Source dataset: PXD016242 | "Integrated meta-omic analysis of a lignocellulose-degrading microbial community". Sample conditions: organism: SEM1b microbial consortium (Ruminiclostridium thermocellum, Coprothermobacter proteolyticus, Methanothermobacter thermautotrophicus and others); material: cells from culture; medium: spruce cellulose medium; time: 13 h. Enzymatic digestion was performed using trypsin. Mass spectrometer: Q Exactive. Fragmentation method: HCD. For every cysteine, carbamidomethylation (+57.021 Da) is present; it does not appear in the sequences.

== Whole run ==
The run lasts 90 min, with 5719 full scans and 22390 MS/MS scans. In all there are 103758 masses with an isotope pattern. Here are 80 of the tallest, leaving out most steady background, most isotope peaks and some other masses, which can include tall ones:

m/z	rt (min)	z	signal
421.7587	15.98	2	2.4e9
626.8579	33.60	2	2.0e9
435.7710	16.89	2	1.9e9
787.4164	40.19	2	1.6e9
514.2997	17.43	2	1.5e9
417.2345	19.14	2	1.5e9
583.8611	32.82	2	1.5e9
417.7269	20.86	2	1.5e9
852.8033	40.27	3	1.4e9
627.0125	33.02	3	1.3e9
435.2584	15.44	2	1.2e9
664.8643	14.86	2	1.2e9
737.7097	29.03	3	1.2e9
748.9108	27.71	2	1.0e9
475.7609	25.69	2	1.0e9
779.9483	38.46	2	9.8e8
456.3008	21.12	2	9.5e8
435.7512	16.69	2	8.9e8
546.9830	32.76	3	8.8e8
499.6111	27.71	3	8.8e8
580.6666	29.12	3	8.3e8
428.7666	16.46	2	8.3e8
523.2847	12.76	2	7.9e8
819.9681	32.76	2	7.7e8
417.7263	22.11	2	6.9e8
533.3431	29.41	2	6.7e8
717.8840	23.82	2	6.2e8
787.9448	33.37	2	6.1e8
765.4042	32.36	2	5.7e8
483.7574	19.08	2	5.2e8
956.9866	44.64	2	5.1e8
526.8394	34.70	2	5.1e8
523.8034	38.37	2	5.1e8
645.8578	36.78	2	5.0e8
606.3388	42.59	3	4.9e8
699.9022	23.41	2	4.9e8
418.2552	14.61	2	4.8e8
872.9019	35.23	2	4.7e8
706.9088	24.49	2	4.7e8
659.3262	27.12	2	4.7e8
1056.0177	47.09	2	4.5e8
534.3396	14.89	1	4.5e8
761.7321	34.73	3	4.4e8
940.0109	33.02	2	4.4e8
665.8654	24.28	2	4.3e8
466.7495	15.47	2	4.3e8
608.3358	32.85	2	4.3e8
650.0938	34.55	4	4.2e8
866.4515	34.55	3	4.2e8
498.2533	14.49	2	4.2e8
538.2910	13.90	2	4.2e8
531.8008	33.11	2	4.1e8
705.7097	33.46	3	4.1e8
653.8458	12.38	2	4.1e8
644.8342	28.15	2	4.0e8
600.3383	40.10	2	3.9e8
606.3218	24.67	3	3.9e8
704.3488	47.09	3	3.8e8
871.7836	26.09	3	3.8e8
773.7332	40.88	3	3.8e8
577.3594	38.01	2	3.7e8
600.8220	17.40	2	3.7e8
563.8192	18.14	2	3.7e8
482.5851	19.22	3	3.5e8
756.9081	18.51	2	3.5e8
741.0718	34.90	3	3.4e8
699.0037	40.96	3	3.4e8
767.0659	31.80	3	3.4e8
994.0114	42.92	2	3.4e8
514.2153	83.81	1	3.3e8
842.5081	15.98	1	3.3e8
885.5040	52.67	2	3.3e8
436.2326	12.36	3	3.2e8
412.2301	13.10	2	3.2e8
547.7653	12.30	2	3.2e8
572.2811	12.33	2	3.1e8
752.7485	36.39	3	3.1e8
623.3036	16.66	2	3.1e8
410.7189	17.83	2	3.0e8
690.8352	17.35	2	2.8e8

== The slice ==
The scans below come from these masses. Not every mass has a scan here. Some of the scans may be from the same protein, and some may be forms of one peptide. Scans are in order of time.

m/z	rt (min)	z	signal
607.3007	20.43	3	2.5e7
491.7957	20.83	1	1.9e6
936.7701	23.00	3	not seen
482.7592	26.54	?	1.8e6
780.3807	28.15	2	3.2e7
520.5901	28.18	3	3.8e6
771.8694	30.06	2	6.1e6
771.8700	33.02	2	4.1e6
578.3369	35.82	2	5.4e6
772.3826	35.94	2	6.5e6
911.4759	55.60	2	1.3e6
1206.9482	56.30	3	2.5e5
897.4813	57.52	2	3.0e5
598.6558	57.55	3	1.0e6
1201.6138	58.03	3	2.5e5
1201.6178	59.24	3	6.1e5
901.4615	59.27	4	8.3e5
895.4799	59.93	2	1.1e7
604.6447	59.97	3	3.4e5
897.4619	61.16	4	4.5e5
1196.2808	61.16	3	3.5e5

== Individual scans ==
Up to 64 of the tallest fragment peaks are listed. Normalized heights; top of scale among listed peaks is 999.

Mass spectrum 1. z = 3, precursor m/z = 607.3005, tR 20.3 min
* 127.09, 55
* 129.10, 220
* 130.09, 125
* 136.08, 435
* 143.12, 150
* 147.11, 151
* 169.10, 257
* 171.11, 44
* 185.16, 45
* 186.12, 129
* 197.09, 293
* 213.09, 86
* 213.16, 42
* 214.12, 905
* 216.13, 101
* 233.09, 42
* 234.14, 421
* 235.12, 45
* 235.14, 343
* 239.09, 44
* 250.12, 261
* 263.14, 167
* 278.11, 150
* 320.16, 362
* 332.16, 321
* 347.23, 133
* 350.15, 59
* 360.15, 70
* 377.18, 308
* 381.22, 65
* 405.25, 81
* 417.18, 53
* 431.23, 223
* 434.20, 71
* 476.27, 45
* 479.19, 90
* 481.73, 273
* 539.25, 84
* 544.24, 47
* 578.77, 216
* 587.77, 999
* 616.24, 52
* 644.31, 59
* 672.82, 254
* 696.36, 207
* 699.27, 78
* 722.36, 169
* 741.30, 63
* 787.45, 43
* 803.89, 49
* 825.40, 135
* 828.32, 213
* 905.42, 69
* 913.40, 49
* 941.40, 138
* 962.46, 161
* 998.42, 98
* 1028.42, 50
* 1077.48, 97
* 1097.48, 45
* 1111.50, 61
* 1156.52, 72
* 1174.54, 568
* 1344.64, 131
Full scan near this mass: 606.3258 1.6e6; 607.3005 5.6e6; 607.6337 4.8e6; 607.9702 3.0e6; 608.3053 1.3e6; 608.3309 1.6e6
Explained peaks: 147.11 is y_1 | 234.14 is y_2 | 347.23 is y_3 | 476.27 is y_4 | 696.36 is y_6 | 825.40 is y_7 | 962.46 is y_8 | 481.73 is y_8++ | 1077.48 is y_9 | 539.25 is y_9++ | 1174.54 is y_10 | 587.77 is y_10++ | 644.31 is y_11++ | 722.36 is y_13++ | 803.89 is y_14++ | 214.12 is b_2 | 377.18 is b_3 | 129.10 is y_1-H2O | 130.09 is y_1-NH3 | 216.13 is y_2-H2O | 1156.52 is y_10-H2O | 578.77 is y_10-H2O++ | 197.09 is b_2-NH3 | 360.15 is b_3-NH3 | 186.12 is a_2 | 143.12 is int(GL-CO) | 171.11 is int(GL) | 213.09 is int(PD) | 235.14 is int(YV-CO) | 250.12 is int(NY-CO) | 263.14 is int(YV) | 278.11 is int(NY) | 320.16 is int(YVG) | 350.15 is int(PDH) | 434.20 is int(NYVG) | 479.19 is int(PDHE) | 699.27 is int(PDHEGY) | 136.08 is imm Y
Ranked matches:
1) VNYVGLPDHEGYEISK: 0.99

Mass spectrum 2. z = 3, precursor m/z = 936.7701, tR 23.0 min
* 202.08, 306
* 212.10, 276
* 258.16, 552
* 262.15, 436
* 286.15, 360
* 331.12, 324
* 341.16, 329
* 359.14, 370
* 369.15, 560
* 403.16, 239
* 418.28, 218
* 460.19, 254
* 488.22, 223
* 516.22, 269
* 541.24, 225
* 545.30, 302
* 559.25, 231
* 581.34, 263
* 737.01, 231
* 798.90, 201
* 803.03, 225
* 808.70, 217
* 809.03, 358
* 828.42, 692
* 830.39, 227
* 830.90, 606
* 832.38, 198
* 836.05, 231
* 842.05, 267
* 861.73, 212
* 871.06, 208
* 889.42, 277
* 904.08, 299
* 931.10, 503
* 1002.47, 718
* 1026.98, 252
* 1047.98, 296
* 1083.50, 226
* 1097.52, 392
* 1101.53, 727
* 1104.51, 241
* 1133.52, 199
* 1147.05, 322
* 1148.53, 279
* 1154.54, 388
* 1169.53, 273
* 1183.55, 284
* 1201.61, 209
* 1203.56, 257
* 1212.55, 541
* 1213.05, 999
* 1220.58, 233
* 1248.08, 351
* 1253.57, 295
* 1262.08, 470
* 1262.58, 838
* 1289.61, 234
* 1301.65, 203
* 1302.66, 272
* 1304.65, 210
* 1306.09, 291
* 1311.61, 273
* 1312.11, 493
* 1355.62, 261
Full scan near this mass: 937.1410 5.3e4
Explained peaks: -
Ranked matches: no peptide assigned

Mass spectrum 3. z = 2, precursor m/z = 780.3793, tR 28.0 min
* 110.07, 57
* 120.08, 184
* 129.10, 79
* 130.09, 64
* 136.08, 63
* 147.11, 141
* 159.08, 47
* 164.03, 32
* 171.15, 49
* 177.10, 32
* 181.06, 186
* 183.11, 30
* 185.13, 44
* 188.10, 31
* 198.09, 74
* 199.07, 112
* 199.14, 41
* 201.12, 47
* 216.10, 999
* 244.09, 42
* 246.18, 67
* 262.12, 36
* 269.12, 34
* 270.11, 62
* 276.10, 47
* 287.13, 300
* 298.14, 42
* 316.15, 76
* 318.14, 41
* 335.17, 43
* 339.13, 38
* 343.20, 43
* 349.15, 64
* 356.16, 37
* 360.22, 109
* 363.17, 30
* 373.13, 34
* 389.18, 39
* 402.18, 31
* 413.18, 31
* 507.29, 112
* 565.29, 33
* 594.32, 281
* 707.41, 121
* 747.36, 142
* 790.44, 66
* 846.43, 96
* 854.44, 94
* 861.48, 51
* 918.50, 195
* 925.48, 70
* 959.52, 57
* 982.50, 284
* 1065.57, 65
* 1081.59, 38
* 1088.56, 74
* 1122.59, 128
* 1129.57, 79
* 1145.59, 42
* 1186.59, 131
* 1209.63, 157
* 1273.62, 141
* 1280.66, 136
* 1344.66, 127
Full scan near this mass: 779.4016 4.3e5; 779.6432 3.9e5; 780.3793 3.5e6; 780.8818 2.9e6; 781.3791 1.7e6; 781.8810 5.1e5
Explained peaks: 147.11 is y_1 | 246.18 is y_2 | 360.22 is y_3 | 507.29 is y_4 | 594.32 is y_5 | 707.41 is y_6 | 854.44 is y_7 | 925.48 is y_8 | 982.50 is y_9 | 1129.57 is y_10 | 565.29 is y_10++ | 1186.59 is y_11 | 1273.62 is y_12 | 1344.66 is y_13 | 216.10 is b_2 | 287.13 is b_3 | 129.10 is y_1-H2O | 130.09 is y_1-NH3 | 343.20 is y_3-NH3 | 790.44 is y_7-CH4SO | 861.48 is y_8-CH4SO | 918.50 is y_9-CH4SO | 1065.57 is y_10-CH4SO | 1122.59 is y_11-CH4SO | 1209.63 is y_12-CH4SO | 1280.66 is y_13-CH4SO | 198.09 is b_2-H2O | 199.07 is b_2-NH3 | 269.12 is b_3-H2O | 270.11 is b_3-NH3 | 356.16 is b_4-H2O | 413.18 is b_5-H2O | 188.10 is a_2 | 159.08 is int(AS) | 183.11 is int(IS-H2O) | 201.12 is int(IS) | 262.12 is int(FN) | 276.10 is int(GAM(ox)) | 349.15 is int(SFN) | 363.17 is int(ASGF) | 389.18 is int(GAM(ox)I) | 120.08 is imm F
Ranked matches:
1) SQASGFGAM(ox)ISFNVK: 0.99

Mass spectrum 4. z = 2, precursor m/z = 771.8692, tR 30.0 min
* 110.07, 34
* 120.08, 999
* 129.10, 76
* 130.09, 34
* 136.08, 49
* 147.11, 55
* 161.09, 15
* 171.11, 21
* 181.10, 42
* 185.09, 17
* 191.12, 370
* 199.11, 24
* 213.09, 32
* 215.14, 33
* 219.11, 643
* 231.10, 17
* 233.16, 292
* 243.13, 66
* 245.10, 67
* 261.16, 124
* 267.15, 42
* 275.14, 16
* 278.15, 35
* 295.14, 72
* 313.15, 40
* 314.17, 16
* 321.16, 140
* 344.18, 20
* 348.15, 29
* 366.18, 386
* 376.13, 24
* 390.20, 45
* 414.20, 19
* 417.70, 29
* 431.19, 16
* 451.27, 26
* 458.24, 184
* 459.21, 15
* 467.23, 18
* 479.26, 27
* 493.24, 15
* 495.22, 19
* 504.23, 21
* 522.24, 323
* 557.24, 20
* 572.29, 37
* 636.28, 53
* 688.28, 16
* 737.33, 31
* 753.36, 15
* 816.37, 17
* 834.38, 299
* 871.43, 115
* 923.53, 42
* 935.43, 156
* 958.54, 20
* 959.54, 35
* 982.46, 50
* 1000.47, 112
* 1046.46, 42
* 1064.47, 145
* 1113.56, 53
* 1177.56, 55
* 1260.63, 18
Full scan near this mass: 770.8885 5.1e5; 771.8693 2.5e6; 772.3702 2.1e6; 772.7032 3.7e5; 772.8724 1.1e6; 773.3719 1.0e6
Explained peaks: 147.11 is y_1 | 278.15 is y_2 | 522.24 is y_4 | 636.28 is y_5 | 737.33 is y_6 | 834.38 is y_7 | 417.70 is y_7++ | 935.43 is y_8 | 1064.47 is y_9 | 1177.56 is y_10 | 219.11 is b_2 | 366.18 is b_3 | 479.26 is b_4 | 129.10 is y_1-H2O | 130.09 is y_1-NH3 | 458.24 is y_4-CH4SO | 504.23 is y_4-H2O | 572.29 is y_5-CH4SO | 816.37 is y_7-H2O | 871.43 is y_8-CH4SO | 459.21 is y_8-H2O++ | 1000.47 is y_9-CH4SO | 1046.46 is y_9-H2O | 1113.56 is y_10-CH4SO | 1260.63 is y_11-CH4SO | 191.12 is a_2 | 451.27 is a_4 | 171.11 is int(TP-CO) | 181.10 is int(TP-H2O) | 199.11 is int(TP) | 213.09 is int(ET-H2O) | 215.14 is int(IE-CO) | 231.10 is int(ET) | 233.16 is int(FI-CO) | 243.13 is int(IE) | 245.10 is int(PM(ox)) | 261.16 is int(FI) | 267.15 is int(FF-CO) | 295.14 is int(FF) | 313.15 is int(PTN) | 344.18 is int(IET) | 376.13 is int(PM(ox)M) | 390.20 is int(FIE) | 414.20 is int(TPTN) | 557.24 is int(PTNPM(ox)) | 688.28 is int(PTNPM(ox)M) | 120.08 is imm F
Ranked matches:
1) AFFIETPTNPM(ox)MK: 0.95

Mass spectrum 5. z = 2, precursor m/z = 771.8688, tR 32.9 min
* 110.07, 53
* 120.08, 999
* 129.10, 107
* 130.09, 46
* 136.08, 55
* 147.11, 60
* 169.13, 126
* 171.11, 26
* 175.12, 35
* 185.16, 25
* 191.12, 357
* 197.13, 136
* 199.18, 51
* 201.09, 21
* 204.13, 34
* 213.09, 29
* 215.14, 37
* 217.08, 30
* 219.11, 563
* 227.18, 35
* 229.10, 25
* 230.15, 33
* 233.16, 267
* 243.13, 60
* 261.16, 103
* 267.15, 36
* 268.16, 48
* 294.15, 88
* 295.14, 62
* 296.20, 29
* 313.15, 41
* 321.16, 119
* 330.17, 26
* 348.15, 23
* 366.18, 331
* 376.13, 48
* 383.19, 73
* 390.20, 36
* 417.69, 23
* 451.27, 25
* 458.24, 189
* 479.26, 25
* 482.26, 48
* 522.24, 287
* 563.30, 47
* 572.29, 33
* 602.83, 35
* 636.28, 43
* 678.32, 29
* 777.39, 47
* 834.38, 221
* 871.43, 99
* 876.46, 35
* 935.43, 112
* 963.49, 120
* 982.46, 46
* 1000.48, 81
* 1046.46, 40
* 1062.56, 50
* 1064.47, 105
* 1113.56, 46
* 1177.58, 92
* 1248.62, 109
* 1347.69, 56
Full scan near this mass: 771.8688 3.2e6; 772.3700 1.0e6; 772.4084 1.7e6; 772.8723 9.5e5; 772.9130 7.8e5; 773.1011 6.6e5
Same precursor as scan 4, but 3 min later. A modification may sit on another residue here, which would move the fragments between the two sites. Recurring here: scan 4's b_4, y_1, y_4, y_5, y_7, y_7++, y_8 and y_9.
Explained peaks: 147.11 is y_1 | 294.15 is y_2 | 522.24 is y_4 | 636.28 is y_5 | 834.38 is y_7 | 417.69 is y_7++ | 935.43 is y_8 | 1064.47 is y_9 | 219.11 is b_2 | 366.18 is b_3 | 479.26 is b_4 | 129.10 is y_1-H2O | 130.09 is y_1-NH3 | 230.15 is y_2-CH4SO | 458.24 is y_4-CH4SO | 572.29 is y_5-CH4SO | 871.43 is y_8-CH4SO | 1000.48 is y_9-CH4SO | 1046.46 is y_9-H2O | 1113.56 is y_10-CH4SO | 191.12 is a_2 | 451.27 is a_4 | 215.14 is int(IE-CO) | 229.10 is int(PM) | 233.16 is int(FI-CO) | 243.13 is int(IE) | 261.16 is int(FI) | 267.15 is int(FF-CO) | 295.14 is int(FF) | 313.15 is int(PTN) | 376.13 is int(PMM(ox)) | 390.20 is int(FIE) | 120.08 is imm F
Ranked matches:
1) AFFIETPTNPMM(ox)K: 0.95

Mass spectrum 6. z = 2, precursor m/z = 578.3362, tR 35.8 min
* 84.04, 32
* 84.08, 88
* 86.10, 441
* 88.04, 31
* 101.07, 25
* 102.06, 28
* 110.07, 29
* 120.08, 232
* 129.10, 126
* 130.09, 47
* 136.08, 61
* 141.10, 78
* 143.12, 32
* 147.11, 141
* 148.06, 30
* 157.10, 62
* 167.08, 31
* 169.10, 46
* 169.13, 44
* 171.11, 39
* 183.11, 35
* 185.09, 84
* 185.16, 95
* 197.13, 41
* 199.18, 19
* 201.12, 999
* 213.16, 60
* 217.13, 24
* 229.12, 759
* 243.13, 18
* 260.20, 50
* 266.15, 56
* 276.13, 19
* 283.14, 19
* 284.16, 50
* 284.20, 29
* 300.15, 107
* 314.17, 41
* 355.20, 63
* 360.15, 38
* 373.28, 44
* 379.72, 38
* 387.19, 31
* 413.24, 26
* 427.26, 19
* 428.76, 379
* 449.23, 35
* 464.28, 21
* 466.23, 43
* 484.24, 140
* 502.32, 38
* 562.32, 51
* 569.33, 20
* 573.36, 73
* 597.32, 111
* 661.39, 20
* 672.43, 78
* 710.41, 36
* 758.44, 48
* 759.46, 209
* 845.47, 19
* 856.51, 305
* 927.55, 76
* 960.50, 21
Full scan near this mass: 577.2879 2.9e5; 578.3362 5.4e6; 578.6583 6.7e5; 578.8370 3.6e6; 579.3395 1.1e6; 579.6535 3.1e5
Explained peaks: 147.11 is y_1 | 260.20 is y_2 | 373.28 is y_3 | 502.32 is y_4 | 573.36 is y_5 | 672.43 is y_6 | 759.46 is y_7 | 856.51 is y_8 | 428.76 is y_8++ | 927.55 is y_9 | 464.28 is y_9++ | 229.12 is b_2 | 300.15 is b_3 | 484.24 is b_5 | 129.10 is y_1-H2O | 130.09 is y_1-NH3 | 466.23 is b_5-H2O | 88.04 is a_1 | 201.12 is a_2 | 569.33 is precursor-H2O++ | 141.10 is int(AP-CO) | 143.12 is int(VA-CO) | 157.10 is int(PS-CO) | 167.08 is int(PS-H2O) | 169.10 is int(AP) | 171.11 is int(VA) | 185.09 is int(PS) | 243.13 is int(EI) | 266.15 is int(PSV-H2O) | 284.16 is int(PSV) | 314.17 is int(AEI) | 355.20 is int(APSV) | 387.19 is int(SVAE) | 413.24 is int(VAEI) | 427.26 is int(AEII) | 597.32 is int(PSVAEI) | 84.04 is imm E-H2O | 84.08 is imm K-NH3 | 86.10 is imm L/I | 102.06 is imm E
Ranked matches:
1) DLAPSVAEIIK: 0.99

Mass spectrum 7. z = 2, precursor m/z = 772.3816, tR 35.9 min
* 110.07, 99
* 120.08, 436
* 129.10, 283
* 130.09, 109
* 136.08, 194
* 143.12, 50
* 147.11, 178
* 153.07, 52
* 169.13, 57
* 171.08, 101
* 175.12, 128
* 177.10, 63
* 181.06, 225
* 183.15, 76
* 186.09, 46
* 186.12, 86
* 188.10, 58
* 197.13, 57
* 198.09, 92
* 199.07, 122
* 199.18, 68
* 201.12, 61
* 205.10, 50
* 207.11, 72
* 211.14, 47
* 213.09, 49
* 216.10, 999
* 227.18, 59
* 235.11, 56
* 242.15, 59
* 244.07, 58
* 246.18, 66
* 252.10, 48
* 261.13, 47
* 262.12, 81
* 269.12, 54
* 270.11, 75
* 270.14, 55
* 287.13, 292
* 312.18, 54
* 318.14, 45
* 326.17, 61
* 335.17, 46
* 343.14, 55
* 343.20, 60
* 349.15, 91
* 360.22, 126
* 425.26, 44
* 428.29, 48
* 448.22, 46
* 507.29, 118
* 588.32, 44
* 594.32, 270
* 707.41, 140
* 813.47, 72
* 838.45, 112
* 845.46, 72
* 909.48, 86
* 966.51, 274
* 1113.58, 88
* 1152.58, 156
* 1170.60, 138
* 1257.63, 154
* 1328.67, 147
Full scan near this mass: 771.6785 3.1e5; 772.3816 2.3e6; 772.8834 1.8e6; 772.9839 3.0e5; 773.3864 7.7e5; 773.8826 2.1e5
Compared with scan 3, the neutral mass is about 16.00 Da lighter. Shared peaks include scan 3's b_2, b_3, y_1, y_2, y_3, y_4, y_5 and y_6. Moved by the same mass: scan 3's y_7 to 838.45, y_8 to 909.48, y_9 to 966.51, y_10 to 1113.58, y_11 to 1170.60.
Explained peaks: 147.11 is y_1 | 246.18 is y_2 | 360.22 is y_3 | 507.29 is y_4 | 594.32 is y_5 | 707.41 is y_6 | 838.45 is y_7 | 909.48 is y_8 | 966.51 is y_9 | 1113.58 is y_10 | 1170.60 is y_11 | 1257.63 is y_12 | 1328.67 is y_13 | 216.10 is b_2 | 287.13 is b_3 | 129.10 is y_1-H2O | 130.09 is y_1-NH3 | 343.20 is y_3-NH3 | 1152.58 is y_11-H2O | 198.09 is b_2-H2O | 199.07 is b_2-NH3 | 269.12 is b_3-H2O | 270.11 is b_3-NH3 | 188.10 is a_2 | 177.10 is int(GF-CO) | 201.12 is int(IS) | 205.10 is int(GF) | 207.11 is int(SF-CO) | 235.11 is int(SF) | 262.12 is int(FN) | 349.15 is int(SFN) | 448.22 is int(SFNV) | 120.08 is imm F
Ranked matches:
1) SQASGFGAMISFNVK: 0.99

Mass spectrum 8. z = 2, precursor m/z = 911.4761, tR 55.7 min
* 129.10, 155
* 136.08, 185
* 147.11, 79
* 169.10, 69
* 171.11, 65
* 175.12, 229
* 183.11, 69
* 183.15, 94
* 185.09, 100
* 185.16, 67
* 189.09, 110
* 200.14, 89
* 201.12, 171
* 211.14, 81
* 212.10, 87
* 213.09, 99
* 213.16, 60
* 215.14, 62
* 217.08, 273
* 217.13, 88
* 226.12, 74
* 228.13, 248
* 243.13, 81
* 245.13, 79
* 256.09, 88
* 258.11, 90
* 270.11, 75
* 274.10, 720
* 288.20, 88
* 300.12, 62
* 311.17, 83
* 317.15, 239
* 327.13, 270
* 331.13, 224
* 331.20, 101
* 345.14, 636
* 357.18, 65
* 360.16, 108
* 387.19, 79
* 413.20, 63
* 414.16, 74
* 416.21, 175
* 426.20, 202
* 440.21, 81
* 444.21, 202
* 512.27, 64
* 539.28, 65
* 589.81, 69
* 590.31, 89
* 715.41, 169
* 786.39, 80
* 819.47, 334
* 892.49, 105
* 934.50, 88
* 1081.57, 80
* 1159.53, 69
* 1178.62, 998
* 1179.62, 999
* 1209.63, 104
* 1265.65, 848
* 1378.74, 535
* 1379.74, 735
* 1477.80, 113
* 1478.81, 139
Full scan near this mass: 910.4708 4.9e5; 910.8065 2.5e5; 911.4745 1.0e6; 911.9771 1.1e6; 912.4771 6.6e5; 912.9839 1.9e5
Explained peaks: 175.12 is y_1 | 288.20 is y_2 | 819.47 is y_6 | 934.50 is y_7 | 1081.57 is y_8 | 1178.62 is y_9 | 589.81 is y_9++ | 1265.65 is y_10 | 1378.74 is y_11 | 1477.80 is y_12 | 217.08 is b_2 | 274.10 is b_3 | 345.14 is b_4 | 444.21 is b_5 | 715.41 is y_5-NH3 | 256.09 is b_3-H2O | 327.13 is b_4-H2O | 426.20 is b_5-H2O | 539.28 is b_6-H2O | 189.09 is a_2 | 317.15 is a_4 | 416.21 is a_5 | 171.11 is int(AV) | 183.11 is int(LS-H2O) | 185.09 is int(SP) | 185.16 is int(VL-CO) | 201.12 is int(LS) | 213.16 is int(VL) | 217.13 is int(PF-CO) | 228.13 is int(GAV) | 245.13 is int(PF) | 258.11 is int(EGA) | 357.18 is int(EGAV) | 360.16 is int(PFD) | 590.31 is y_9++ isotope | 1179.62 is y_9 isotope | 1379.74 is y_11 isotope | 1478.81 is y_12 isotope
Ranked matches:
1) SEGAVLSPFDSW(diox)LILR: 0.85

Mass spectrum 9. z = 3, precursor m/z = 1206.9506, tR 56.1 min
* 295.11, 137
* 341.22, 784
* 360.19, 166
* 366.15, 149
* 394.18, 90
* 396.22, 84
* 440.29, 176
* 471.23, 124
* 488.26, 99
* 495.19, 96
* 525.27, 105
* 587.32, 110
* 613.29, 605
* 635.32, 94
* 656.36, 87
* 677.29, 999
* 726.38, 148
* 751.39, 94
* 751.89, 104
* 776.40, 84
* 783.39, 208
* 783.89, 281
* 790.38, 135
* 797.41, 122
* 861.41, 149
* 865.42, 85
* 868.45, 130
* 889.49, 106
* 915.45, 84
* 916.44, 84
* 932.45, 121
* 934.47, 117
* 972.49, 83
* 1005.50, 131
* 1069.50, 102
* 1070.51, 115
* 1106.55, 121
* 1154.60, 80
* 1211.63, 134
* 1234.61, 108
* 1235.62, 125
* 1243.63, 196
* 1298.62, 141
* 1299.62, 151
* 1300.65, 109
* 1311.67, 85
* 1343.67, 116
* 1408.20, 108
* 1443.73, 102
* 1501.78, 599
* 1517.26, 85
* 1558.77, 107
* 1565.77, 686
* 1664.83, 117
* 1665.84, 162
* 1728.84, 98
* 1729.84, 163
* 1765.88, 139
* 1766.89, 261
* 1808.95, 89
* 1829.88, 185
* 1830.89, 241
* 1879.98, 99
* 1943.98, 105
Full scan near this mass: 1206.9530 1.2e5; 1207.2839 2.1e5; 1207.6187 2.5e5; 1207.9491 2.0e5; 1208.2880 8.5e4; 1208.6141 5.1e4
Explained peaks: 677.29 is y_5 | 790.38 is y_6 | 861.41 is y_7 | 932.45 is y_8 | 1069.50 is y_9 | 1298.62 is y_11 | 1565.77 is y_14 | 783.39 is y_14++ | 1728.84 is y_15 | 1829.88 is y_16 | 915.45 is y_16++ | 341.22 is b_3 | 440.29 is b_4 | 587.32 is b_5 | 934.47 is b_8 | 613.29 is y_5-CH4SO | 726.38 is y_6-CH4SO | 797.41 is y_7-CH4SO | 868.45 is y_8-CH4SO | 1005.50 is y_9-CH4SO | 1106.55 is y_10-CH4SO | 1501.78 is y_14-CH4SO | 751.39 is y_14-CH4SO++ | 1664.83 is y_15-CH4SO | 1765.88 is y_16-CH4SO | 1234.61 is y_23-NH3++ | 360.19 is int(LVM(ox)) | 366.15 is int(M(ox)FA) | 394.18 is int(VM(ox)F) | 396.22 is int(PAVQ) | 488.26 is int(QLVM(ox)) | 495.19 is int(M(ox)FAE) | 751.89 is y_14-CH4SO++ isotope | 783.89 is y_14++ isotope | 1070.51 is y_9 isotope | 1299.62 is y_11 isotope | 1665.84 is y_15-CH4SO isotope | 1729.84 is y_15 isotope | 1766.89 is y_16-CH4SO isotope | 1830.89 is y_16 isotope
Ranked matches:
1) VQLVM(ox)FAESLGGVESLITYPAVQTHAAIPEEM(ox)R: 0.90

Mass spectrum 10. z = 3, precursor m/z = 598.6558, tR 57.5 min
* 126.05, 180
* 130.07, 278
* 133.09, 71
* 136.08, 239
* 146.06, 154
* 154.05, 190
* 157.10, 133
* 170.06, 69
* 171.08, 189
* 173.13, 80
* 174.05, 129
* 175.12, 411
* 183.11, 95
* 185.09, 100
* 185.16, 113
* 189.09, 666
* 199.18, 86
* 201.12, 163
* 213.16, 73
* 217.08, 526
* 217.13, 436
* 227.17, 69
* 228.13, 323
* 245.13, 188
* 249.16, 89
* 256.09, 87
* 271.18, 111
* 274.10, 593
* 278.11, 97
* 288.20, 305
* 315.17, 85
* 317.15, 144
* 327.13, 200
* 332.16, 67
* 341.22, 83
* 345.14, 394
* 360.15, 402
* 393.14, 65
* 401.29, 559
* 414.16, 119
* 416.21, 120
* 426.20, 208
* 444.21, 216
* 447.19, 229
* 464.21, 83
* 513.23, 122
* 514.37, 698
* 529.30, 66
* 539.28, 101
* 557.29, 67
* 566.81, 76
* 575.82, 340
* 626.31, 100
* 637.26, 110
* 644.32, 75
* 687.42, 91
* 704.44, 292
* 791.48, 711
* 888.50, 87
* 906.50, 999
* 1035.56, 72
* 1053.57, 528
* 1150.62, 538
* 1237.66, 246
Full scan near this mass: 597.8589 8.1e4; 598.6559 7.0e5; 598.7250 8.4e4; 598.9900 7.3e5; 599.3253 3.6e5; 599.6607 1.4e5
Against scan 8, the neutral mass is about 27.99 Da lighter. Shared peaks include that scan's b_2, b_3, b_4, b_5, y_1 and y_2. Moved by the same mass, divided by the ion's charge: that scan's y_6 to 791.48, y_7 to 906.50, y_8 to 1053.57, y_9 to 1150.62, y_9++ to 575.82.
Explained peaks: 175.12 is y_1 | 288.20 is y_2 | 401.29 is y_3 | 514.37 is y_4 | 704.44 is y_5 | 791.48 is y_6 | 906.50 is y_7 | 1053.57 is y_8 | 1150.62 is y_9 | 575.82 is y_9++ | 1237.66 is y_10 | 217.08 is b_2 | 274.10 is b_3 | 345.14 is b_4 | 444.21 is b_5 | 557.29 is b_6 | 644.32 is b_7 | 271.18 is y_2-NH3 | 687.42 is y_5-NH3 | 888.50 is y_7-H2O | 1035.56 is y_8-H2O | 566.81 is y_9-H2O++ | 256.09 is b_3-H2O | 327.13 is b_4-H2O | 426.20 is b_5-H2O | 539.28 is b_6-H2O | 626.31 is b_7-H2O | 189.09 is a_2 | 317.15 is a_4 | 416.21 is a_5 | 529.30 is a_6 | 157.10 is int(SP-CO) | 173.13 is int(LS-CO) | 183.11 is int(LS-H2O) | 185.09 is int(SP) | 185.16 is int(VL-CO) | 199.18 is int(LI-CO) | 201.12 is int(LS) | 213.16 is int(VL) | 217.13 is int(PF-CO) | 227.17 is int(LI) | 228.13 is int(GAV) | 245.13 is int(PF) | 278.11 is int(SW(kyn)) | 332.16 is int(SPF) | 341.22 is int(GAVL) | 360.15 is int(PFD) | 393.14 is int(DSW(kyn)) | 447.19 is int(SPFD) | 637.26 is int(PFDSW(kyn))
Ranked matches:
1) SEGAVLSPFDSW(kyn)LILR: 0.90

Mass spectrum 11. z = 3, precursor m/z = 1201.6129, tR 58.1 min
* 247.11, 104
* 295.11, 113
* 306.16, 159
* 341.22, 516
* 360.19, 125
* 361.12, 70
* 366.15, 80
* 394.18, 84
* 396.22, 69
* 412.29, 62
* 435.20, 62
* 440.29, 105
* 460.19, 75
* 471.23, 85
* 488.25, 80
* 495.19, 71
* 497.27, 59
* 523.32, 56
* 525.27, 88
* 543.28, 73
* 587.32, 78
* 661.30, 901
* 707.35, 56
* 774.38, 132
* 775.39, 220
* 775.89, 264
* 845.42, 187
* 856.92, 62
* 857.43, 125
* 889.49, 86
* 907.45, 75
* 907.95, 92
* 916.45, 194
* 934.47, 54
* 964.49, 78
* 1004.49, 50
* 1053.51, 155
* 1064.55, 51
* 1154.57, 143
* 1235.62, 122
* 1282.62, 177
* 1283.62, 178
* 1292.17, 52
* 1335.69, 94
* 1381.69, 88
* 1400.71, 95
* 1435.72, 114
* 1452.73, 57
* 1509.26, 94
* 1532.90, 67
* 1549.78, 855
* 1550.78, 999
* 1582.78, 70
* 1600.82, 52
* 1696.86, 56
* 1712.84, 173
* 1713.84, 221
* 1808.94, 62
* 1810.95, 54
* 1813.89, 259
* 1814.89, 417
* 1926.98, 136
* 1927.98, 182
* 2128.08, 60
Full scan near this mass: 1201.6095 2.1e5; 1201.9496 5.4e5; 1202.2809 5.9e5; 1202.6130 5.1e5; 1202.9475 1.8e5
Compared with scan 9, this peptide measures about 16.01 Da lighter. Recurring here: scan 9's b_3, b_4, b_5 and b_8. Moved by the same mass: that scan's y_6 to 774.38, y_7 to 845.42, y_8 to 916.45, y_9 to 1053.51, y_11 to 1282.62.
Explained peaks: 306.16 is y_2 | 435.20 is y_3 | 661.30 is y_5 | 774.38 is y_6 | 845.42 is y_7 | 916.45 is y_8 | 1053.51 is y_9 | 1154.57 is y_10 | 1282.62 is y_11 | 1381.69 is y_12 | 1452.73 is y_13 | 1549.78 is y_14 | 775.39 is y_14++ | 1712.84 is y_15 | 856.92 is y_15++ | 1813.89 is y_16 | 907.45 is y_16++ | 1926.98 is y_17 | 341.22 is b_3 | 440.29 is b_4 | 587.32 is b_5 | 934.47 is b_8 | 523.32 is b_5-CH4SO | 1335.69 is b_25-NH3++ | 412.29 is a_4 | 247.11 is int(VM(ox)) | 295.11 is int(M(ox)F) | 360.19 is int(LVM(ox)) | 366.15 is int(M(ox)FA) | 394.18 is int(VM(ox)F) | 396.22 is int(PAVQ) | 488.25 is int(QLVM(ox)) | 495.19 is int(M(ox)FAE) | 497.27 is int(PAVQT) | 775.89 is y_14++ isotope | 857.43 is y_15++ isotope | 907.95 is y_16++ isotope | 1283.62 is y_11 isotope | 1550.78 is y_14 isotope | 1713.84 is y_15 isotope | 1814.89 is y_16 isotope | 1927.98 is y_17 isotope
Ranked matches:
1) VQLVM(ox)FAESLGGVESLITYPAVQTHAAIPEEMR: 0.99

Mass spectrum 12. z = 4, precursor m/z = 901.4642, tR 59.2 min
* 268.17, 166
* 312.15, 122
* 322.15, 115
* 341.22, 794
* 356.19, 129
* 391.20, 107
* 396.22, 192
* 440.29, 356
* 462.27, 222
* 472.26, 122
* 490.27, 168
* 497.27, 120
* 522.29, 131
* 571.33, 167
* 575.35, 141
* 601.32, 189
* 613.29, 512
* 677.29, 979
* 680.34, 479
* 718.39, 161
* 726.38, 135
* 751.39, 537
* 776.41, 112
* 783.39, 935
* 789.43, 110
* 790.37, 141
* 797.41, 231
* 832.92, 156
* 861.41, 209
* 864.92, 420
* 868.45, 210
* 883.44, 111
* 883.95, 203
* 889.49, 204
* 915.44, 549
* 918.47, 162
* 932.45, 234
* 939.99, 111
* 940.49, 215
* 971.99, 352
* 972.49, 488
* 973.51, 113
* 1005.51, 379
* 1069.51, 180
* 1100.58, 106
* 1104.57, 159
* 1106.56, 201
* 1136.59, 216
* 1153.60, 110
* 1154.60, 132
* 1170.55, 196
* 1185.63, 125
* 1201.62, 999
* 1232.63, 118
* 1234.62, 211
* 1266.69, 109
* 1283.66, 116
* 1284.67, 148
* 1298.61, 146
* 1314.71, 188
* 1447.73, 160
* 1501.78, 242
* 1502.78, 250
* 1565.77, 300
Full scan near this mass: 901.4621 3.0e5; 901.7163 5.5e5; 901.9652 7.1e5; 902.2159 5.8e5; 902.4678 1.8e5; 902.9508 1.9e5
Against scan 9, this peptide measures about 16.00 Da lighter. Shared peaks include scan 9's y_6, y_7, y_8, y_9, y_11, y_14, y_14++ and y_16++. Shifted by that mass: that scan's b_5 to 571.33, b_8 to 918.47.
Explained peaks: 322.15 is y_2 | 677.29 is y_5 | 790.37 is y_6 | 861.41 is y_7 | 932.45 is y_8 | 1069.51 is y_9 | 1170.55 is y_10 | 1298.61 is y_11 | 1565.77 is y_14 | 783.39 is y_14++ | 864.92 is y_15++ | 915.44 is y_16++ | 971.99 is y_17++ | 341.22 is b_3 | 440.29 is b_4 | 571.33 is b_5 | 718.39 is b_6 | 789.43 is b_7 | 918.47 is b_8 | 1005.51 is b_9 | 1232.63 is b_12 | 613.29 is y_5-CH4SO | 726.38 is y_6-CH4SO | 797.41 is y_7-CH4SO | 868.45 is y_8-CH4SO | 1106.56 is y_10-CH4SO | 1501.78 is y_14-CH4SO | 751.39 is y_14-CH4SO++ | 832.92 is y_15-CH4SO++ | 883.44 is y_16-CH4SO++ | 939.99 is y_17-CH4SO++ | 1234.62 is y_23-NH3++ | 1100.58 is b_10-H2O | 268.17 is int(PAV) | 396.22 is int(PAVQ) | 472.26 is int(QLVM) | 497.27 is int(PAVQT) | 883.95 is y_16-CH4SO++ isotope | 940.49 is y_17-CH4SO++ isotope | 972.49 is y_17++ isotope | 1502.78 is y_14-CH4SO isotope
Ranked matches:
1) VQLVMFAESLGGVESLITYPAVQTHAAIPEEM(ox)R: 0.99

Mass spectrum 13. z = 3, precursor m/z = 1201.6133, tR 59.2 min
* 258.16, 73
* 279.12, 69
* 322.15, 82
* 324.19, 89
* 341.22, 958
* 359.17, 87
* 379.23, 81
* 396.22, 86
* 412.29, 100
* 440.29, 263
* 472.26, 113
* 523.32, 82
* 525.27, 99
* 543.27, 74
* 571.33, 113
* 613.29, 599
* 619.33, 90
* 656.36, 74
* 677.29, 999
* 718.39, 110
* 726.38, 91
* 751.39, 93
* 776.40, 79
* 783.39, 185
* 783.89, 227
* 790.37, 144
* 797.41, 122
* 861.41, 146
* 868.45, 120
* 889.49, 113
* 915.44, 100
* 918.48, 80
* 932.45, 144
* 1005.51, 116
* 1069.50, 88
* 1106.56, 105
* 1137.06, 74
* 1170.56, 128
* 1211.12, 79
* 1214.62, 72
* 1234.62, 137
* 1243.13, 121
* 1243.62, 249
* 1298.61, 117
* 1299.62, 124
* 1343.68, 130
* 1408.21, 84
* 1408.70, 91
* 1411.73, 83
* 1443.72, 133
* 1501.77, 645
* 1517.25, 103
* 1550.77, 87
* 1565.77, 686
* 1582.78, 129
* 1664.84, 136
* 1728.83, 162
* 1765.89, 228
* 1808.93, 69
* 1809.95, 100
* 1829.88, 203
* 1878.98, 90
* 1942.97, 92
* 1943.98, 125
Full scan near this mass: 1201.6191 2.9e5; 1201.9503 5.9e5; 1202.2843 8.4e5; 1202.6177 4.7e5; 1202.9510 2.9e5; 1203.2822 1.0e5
The same neutral mass as scan 12, at another charge and at about the same time. Shared peaks include scan 12's y_7, y_8, y_9, y_10, y_11, y_14, y_14++ and y_16++.
Explained peaks: 322.15 is y_2 | 677.29 is y_5 | 790.37 is y_6 | 861.41 is y_7 | 932.45 is y_8 | 1069.50 is y_9 | 1170.56 is y_10 | 1298.61 is y_11 | 1565.77 is y_14 | 783.39 is y_14++ | 1728.83 is y_15 | 1829.88 is y_16 | 915.44 is y_16++ | 1942.97 is y_17 | 1214.62 is y_22++ | 1243.13 is y_23++ | 341.22 is b_3 | 440.29 is b_4 | 571.33 is b_5 | 718.39 is b_6 | 918.48 is b_8 | 1005.51 is b_9 | 258.16 is y_2-CH4SO | 613.29 is y_5-CH4SO | 726.38 is y_6-CH4SO | 797.41 is y_7-CH4SO | 868.45 is y_8-CH4SO | 1106.56 is y_10-CH4SO | 1234.62 is y_11-CH4SO | 1501.77 is y_14-CH4SO | 751.39 is y_14-CH4SO++ | 1664.84 is y_15-CH4SO | 1765.89 is y_16-CH4SO | 1878.98 is y_17-CH4SO | 1211.12 is y_23-CH4SO++ | 324.19 is b_3-NH3 | 1443.72 is b_14-NH3 | 412.29 is a_4 | 279.12 is int(MF) | 396.22 is int(PAVQ) | 472.26 is int(QLVM) | 783.89 is y_14++ isotope | 1243.62 is y_23++ isotope | 1299.62 is y_11 isotope | 1943.98 is y_17 isotope
Ranked matches:
1) VQLVMFAESLGGVESLITYPAVQTHAAIPEEM(ox)R: 0.99

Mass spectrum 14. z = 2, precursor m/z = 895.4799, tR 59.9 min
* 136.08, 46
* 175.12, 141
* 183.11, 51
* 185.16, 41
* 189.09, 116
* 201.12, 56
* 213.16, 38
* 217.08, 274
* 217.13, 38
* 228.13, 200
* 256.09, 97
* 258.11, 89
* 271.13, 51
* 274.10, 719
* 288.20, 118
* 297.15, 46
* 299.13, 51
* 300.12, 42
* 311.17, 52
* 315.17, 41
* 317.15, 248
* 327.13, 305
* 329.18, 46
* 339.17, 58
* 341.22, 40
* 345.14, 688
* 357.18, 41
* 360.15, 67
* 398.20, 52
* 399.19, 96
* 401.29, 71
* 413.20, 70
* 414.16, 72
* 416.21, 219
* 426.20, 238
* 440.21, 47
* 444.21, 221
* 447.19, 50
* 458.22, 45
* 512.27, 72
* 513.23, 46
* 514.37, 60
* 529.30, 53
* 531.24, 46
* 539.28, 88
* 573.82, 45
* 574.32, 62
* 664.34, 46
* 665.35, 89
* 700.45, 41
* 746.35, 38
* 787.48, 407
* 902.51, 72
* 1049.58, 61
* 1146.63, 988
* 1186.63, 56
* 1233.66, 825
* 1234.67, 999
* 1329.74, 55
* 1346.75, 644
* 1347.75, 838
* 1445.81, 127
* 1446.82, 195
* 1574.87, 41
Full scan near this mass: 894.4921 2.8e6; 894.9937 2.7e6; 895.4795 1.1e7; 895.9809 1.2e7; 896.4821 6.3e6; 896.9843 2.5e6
Against scan 10, the neutral mass is about 4.00 Da lighter. The peaks in common include scan 10's b_2, b_3, b_4, b_5, y_1, y_2, y_3 and y_4. Moved by the same mass: that scan's y_5 to 700.45, y_6 to 787.48, y_7 to 902.51, y_8 to 1049.58, y_9 to 1146.63.
Explained peaks: 175.12 is y_1 | 288.20 is y_2 | 401.29 is y_3 | 514.37 is y_4 | 700.45 is y_5 | 787.48 is y_6 | 902.51 is y_7 | 1049.58 is y_8 | 1146.63 is y_9 | 573.82 is y_9++ | 1233.66 is y_10 | 1346.75 is y_11 | 1445.81 is y_12 | 217.08 is b_2 | 274.10 is b_3 | 345.14 is b_4 | 444.21 is b_5 | 256.09 is b_3-H2O | 327.13 is b_4-H2O | 426.20 is b_5-H2O | 539.28 is b_6-H2O | 189.09 is a_2 | 317.15 is a_4 | 416.21 is a_5 | 183.11 is int(LS-H2O) | 185.16 is int(VL-CO) | 201.12 is int(LS) | 213.16 is int(VL) | 228.13 is int(GAV) | 258.11 is int(EGA) | 341.22 is int(GAVL) | 357.18 is int(EGAV) | 360.15 is int(PFD) | 447.19 is int(SPFD) | 746.35 is int(PFDSWL) | 574.32 is y_9++ isotope | 1234.67 is y_10 isotope | 1347.75 is y_11 isotope | 1446.82 is y_12 isotope
Ranked matches:
1) SEGAVLSPFDSWLILR: 0.99

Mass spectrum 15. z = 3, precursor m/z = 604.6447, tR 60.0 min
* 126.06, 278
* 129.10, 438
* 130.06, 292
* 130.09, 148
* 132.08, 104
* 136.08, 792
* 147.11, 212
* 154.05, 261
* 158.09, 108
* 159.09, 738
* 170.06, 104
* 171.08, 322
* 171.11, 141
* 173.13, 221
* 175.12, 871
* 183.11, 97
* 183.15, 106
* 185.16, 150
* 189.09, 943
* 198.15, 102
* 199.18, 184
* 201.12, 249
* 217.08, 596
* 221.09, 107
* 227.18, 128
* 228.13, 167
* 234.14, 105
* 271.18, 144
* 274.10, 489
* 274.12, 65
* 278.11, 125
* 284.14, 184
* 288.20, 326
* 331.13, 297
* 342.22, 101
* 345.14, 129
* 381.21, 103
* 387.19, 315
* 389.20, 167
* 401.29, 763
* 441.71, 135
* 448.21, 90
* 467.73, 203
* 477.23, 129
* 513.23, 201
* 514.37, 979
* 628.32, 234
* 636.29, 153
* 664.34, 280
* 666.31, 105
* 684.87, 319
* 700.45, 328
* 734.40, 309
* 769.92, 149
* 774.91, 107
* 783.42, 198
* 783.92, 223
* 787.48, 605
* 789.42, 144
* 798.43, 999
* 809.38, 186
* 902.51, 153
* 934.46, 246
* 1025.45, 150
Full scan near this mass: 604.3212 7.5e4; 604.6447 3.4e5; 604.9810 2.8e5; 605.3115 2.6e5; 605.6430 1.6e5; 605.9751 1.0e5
Explained peaks: -
Ranked matches: unidentified

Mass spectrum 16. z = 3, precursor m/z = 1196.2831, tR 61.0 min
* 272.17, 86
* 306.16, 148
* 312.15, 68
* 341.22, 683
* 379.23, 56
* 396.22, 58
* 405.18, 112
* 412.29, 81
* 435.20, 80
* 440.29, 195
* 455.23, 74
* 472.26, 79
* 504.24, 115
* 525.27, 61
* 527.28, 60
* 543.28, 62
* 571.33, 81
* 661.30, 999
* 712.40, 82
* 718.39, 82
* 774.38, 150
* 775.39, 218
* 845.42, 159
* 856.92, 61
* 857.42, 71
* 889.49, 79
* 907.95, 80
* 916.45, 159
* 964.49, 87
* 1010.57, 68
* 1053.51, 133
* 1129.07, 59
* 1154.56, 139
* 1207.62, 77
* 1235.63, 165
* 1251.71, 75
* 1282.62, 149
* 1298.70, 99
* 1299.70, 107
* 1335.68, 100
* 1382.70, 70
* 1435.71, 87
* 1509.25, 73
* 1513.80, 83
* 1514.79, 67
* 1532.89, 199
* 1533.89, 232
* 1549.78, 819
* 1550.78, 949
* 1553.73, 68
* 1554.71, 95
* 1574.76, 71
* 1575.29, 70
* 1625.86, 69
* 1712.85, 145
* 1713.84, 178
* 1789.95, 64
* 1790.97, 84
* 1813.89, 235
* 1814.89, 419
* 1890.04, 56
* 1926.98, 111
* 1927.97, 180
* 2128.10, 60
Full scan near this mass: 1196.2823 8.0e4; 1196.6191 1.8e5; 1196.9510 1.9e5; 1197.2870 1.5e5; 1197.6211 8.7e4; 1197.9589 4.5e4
Compared with scan 11, the neutral mass is about 15.99 Da lighter. Shared peaks include that scan's y_10, y_11, y_14, y_14++, y_15, y_15++, y_16 and y_17. Moved by the same mass: that scan's b_5 to 571.33.
Explained peaks: 306.16 is y_2 | 435.20 is y_3 | 661.30 is y_5 | 774.38 is y_6 | 845.42 is y_7 | 916.45 is y_8 | 1053.51 is y_9 | 1154.56 is y_10 | 1282.62 is y_11 | 1549.78 is y_14 | 775.39 is y_14++ | 1712.85 is y_15 | 856.92 is y_15++ | 1813.89 is y_16 | 1926.98 is y_17 | 341.22 is b_3 | 440.29 is b_4 | 571.33 is b_5 | 718.39 is b_6 | 1435.71 is y_13-NH3 | 412.29 is a_4 | 396.22 is int(PAVQ) | 472.26 is int(QLVM) | 857.42 is y_15++ isotope | 1550.78 is y_14 isotope | 1713.84 is y_15 isotope | 1814.89 is y_16 isotope | 1927.97 is y_17 isotope
Ranked matches:
1) VQLVMFAESLGGVESLITYPAVQTHAAIPEEMR: 0.99

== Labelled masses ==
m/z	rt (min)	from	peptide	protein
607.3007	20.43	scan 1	VNYVGLPDHEGYEISK	Cys/Met metabolism pyridoxal-phosphate-dependent protein (A3DJ69)
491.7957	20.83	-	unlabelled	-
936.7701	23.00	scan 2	unlabelled	-
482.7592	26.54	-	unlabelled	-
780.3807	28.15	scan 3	SQASGFGAM(ox)ISFNVK	Cys/Met metabolism pyridoxal-phosphate-dependent protein (A3DJ69)
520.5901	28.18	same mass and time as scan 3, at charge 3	SQASGFGAM(ox)ISFNVK	Cys/Met metabolism pyridoxal-phosphate-dependent protein (A3DJ69)
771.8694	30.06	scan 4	AFFIETPTNPM(ox)MK	Cys/Met metabolism pyridoxal-phosphate-dependent protein (A3DJ69)
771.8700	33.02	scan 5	AFFIETPTNPMM(ox)K	Cys/Met metabolism pyridoxal-phosphate-dependent protein (A3DJ69)
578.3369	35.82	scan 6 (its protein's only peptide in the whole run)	DLAPSVAEIIK	MTH_792 (rests on one peptide)
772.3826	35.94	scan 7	SQASGFGAMISFNVK	Cys/Met metabolism pyridoxal-phosphate-dependent protein (A3DJ69)
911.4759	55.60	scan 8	SEGAVLSPFDSW(diox)LILR	Cys/Met metabolism pyridoxal-phosphate-dependent protein (A3DJ69)
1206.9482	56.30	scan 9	VQLVM(ox)FAESLGGVESLITYPAVQTHAAIPEEM(ox)R	Cys/Met metabolism pyridoxal-phosphate-dependent protein (A3DJ69)
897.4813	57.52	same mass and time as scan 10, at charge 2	SEGAVLSPFDSW(kyn)LILR	Cys/Met metabolism pyridoxal-phosphate-dependent protein (A3DJ69)
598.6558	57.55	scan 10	SEGAVLSPFDSW(kyn)LILR	Cys/Met metabolism pyridoxal-phosphate-dependent protein (A3DJ69)
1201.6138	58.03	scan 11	VQLVM(ox)FAESLGGVESLITYPAVQTHAAIPEEMR	Cys/Met metabolism pyridoxal-phosphate-dependent protein (A3DJ69)
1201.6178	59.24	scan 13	VQLVMFAESLGGVESLITYPAVQTHAAIPEEM(ox)R	Cys/Met metabolism pyridoxal-phosphate-dependent protein (A3DJ69)
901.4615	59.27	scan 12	VQLVMFAESLGGVESLITYPAVQTHAAIPEEM(ox)R	Cys/Met metabolism pyridoxal-phosphate-dependent protein (A3DJ69)
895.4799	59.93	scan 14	SEGAVLSPFDSWLILR	Cys/Met metabolism pyridoxal-phosphate-dependent protein (A3DJ69)
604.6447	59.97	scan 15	unlabelled	-
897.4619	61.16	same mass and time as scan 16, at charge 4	VQLVMFAESLGGVESLITYPAVQTHAAIPEEMR	Cys/Met metabolism pyridoxal-phosphate-dependent protein (A3DJ69)
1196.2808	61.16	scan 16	VQLVMFAESLGGVESLITYPAVQTHAAIPEEMR	Cys/Met metabolism pyridoxal-phosphate-dependent protein (A3DJ69)

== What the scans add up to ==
- Scans 1, 3, 4, 5, 7, 8, 9, 10, 11, 12, 13, 14 and 16: 5 peptides of Cys/Met metabolism pyridoxal-phosphate-dependent protein (Cthe_2799, A3DJ69, Acetivibrio thermocellus). These scans cover residues 146-158, 234-249, 281-311 and 323-355 of its 386 residues.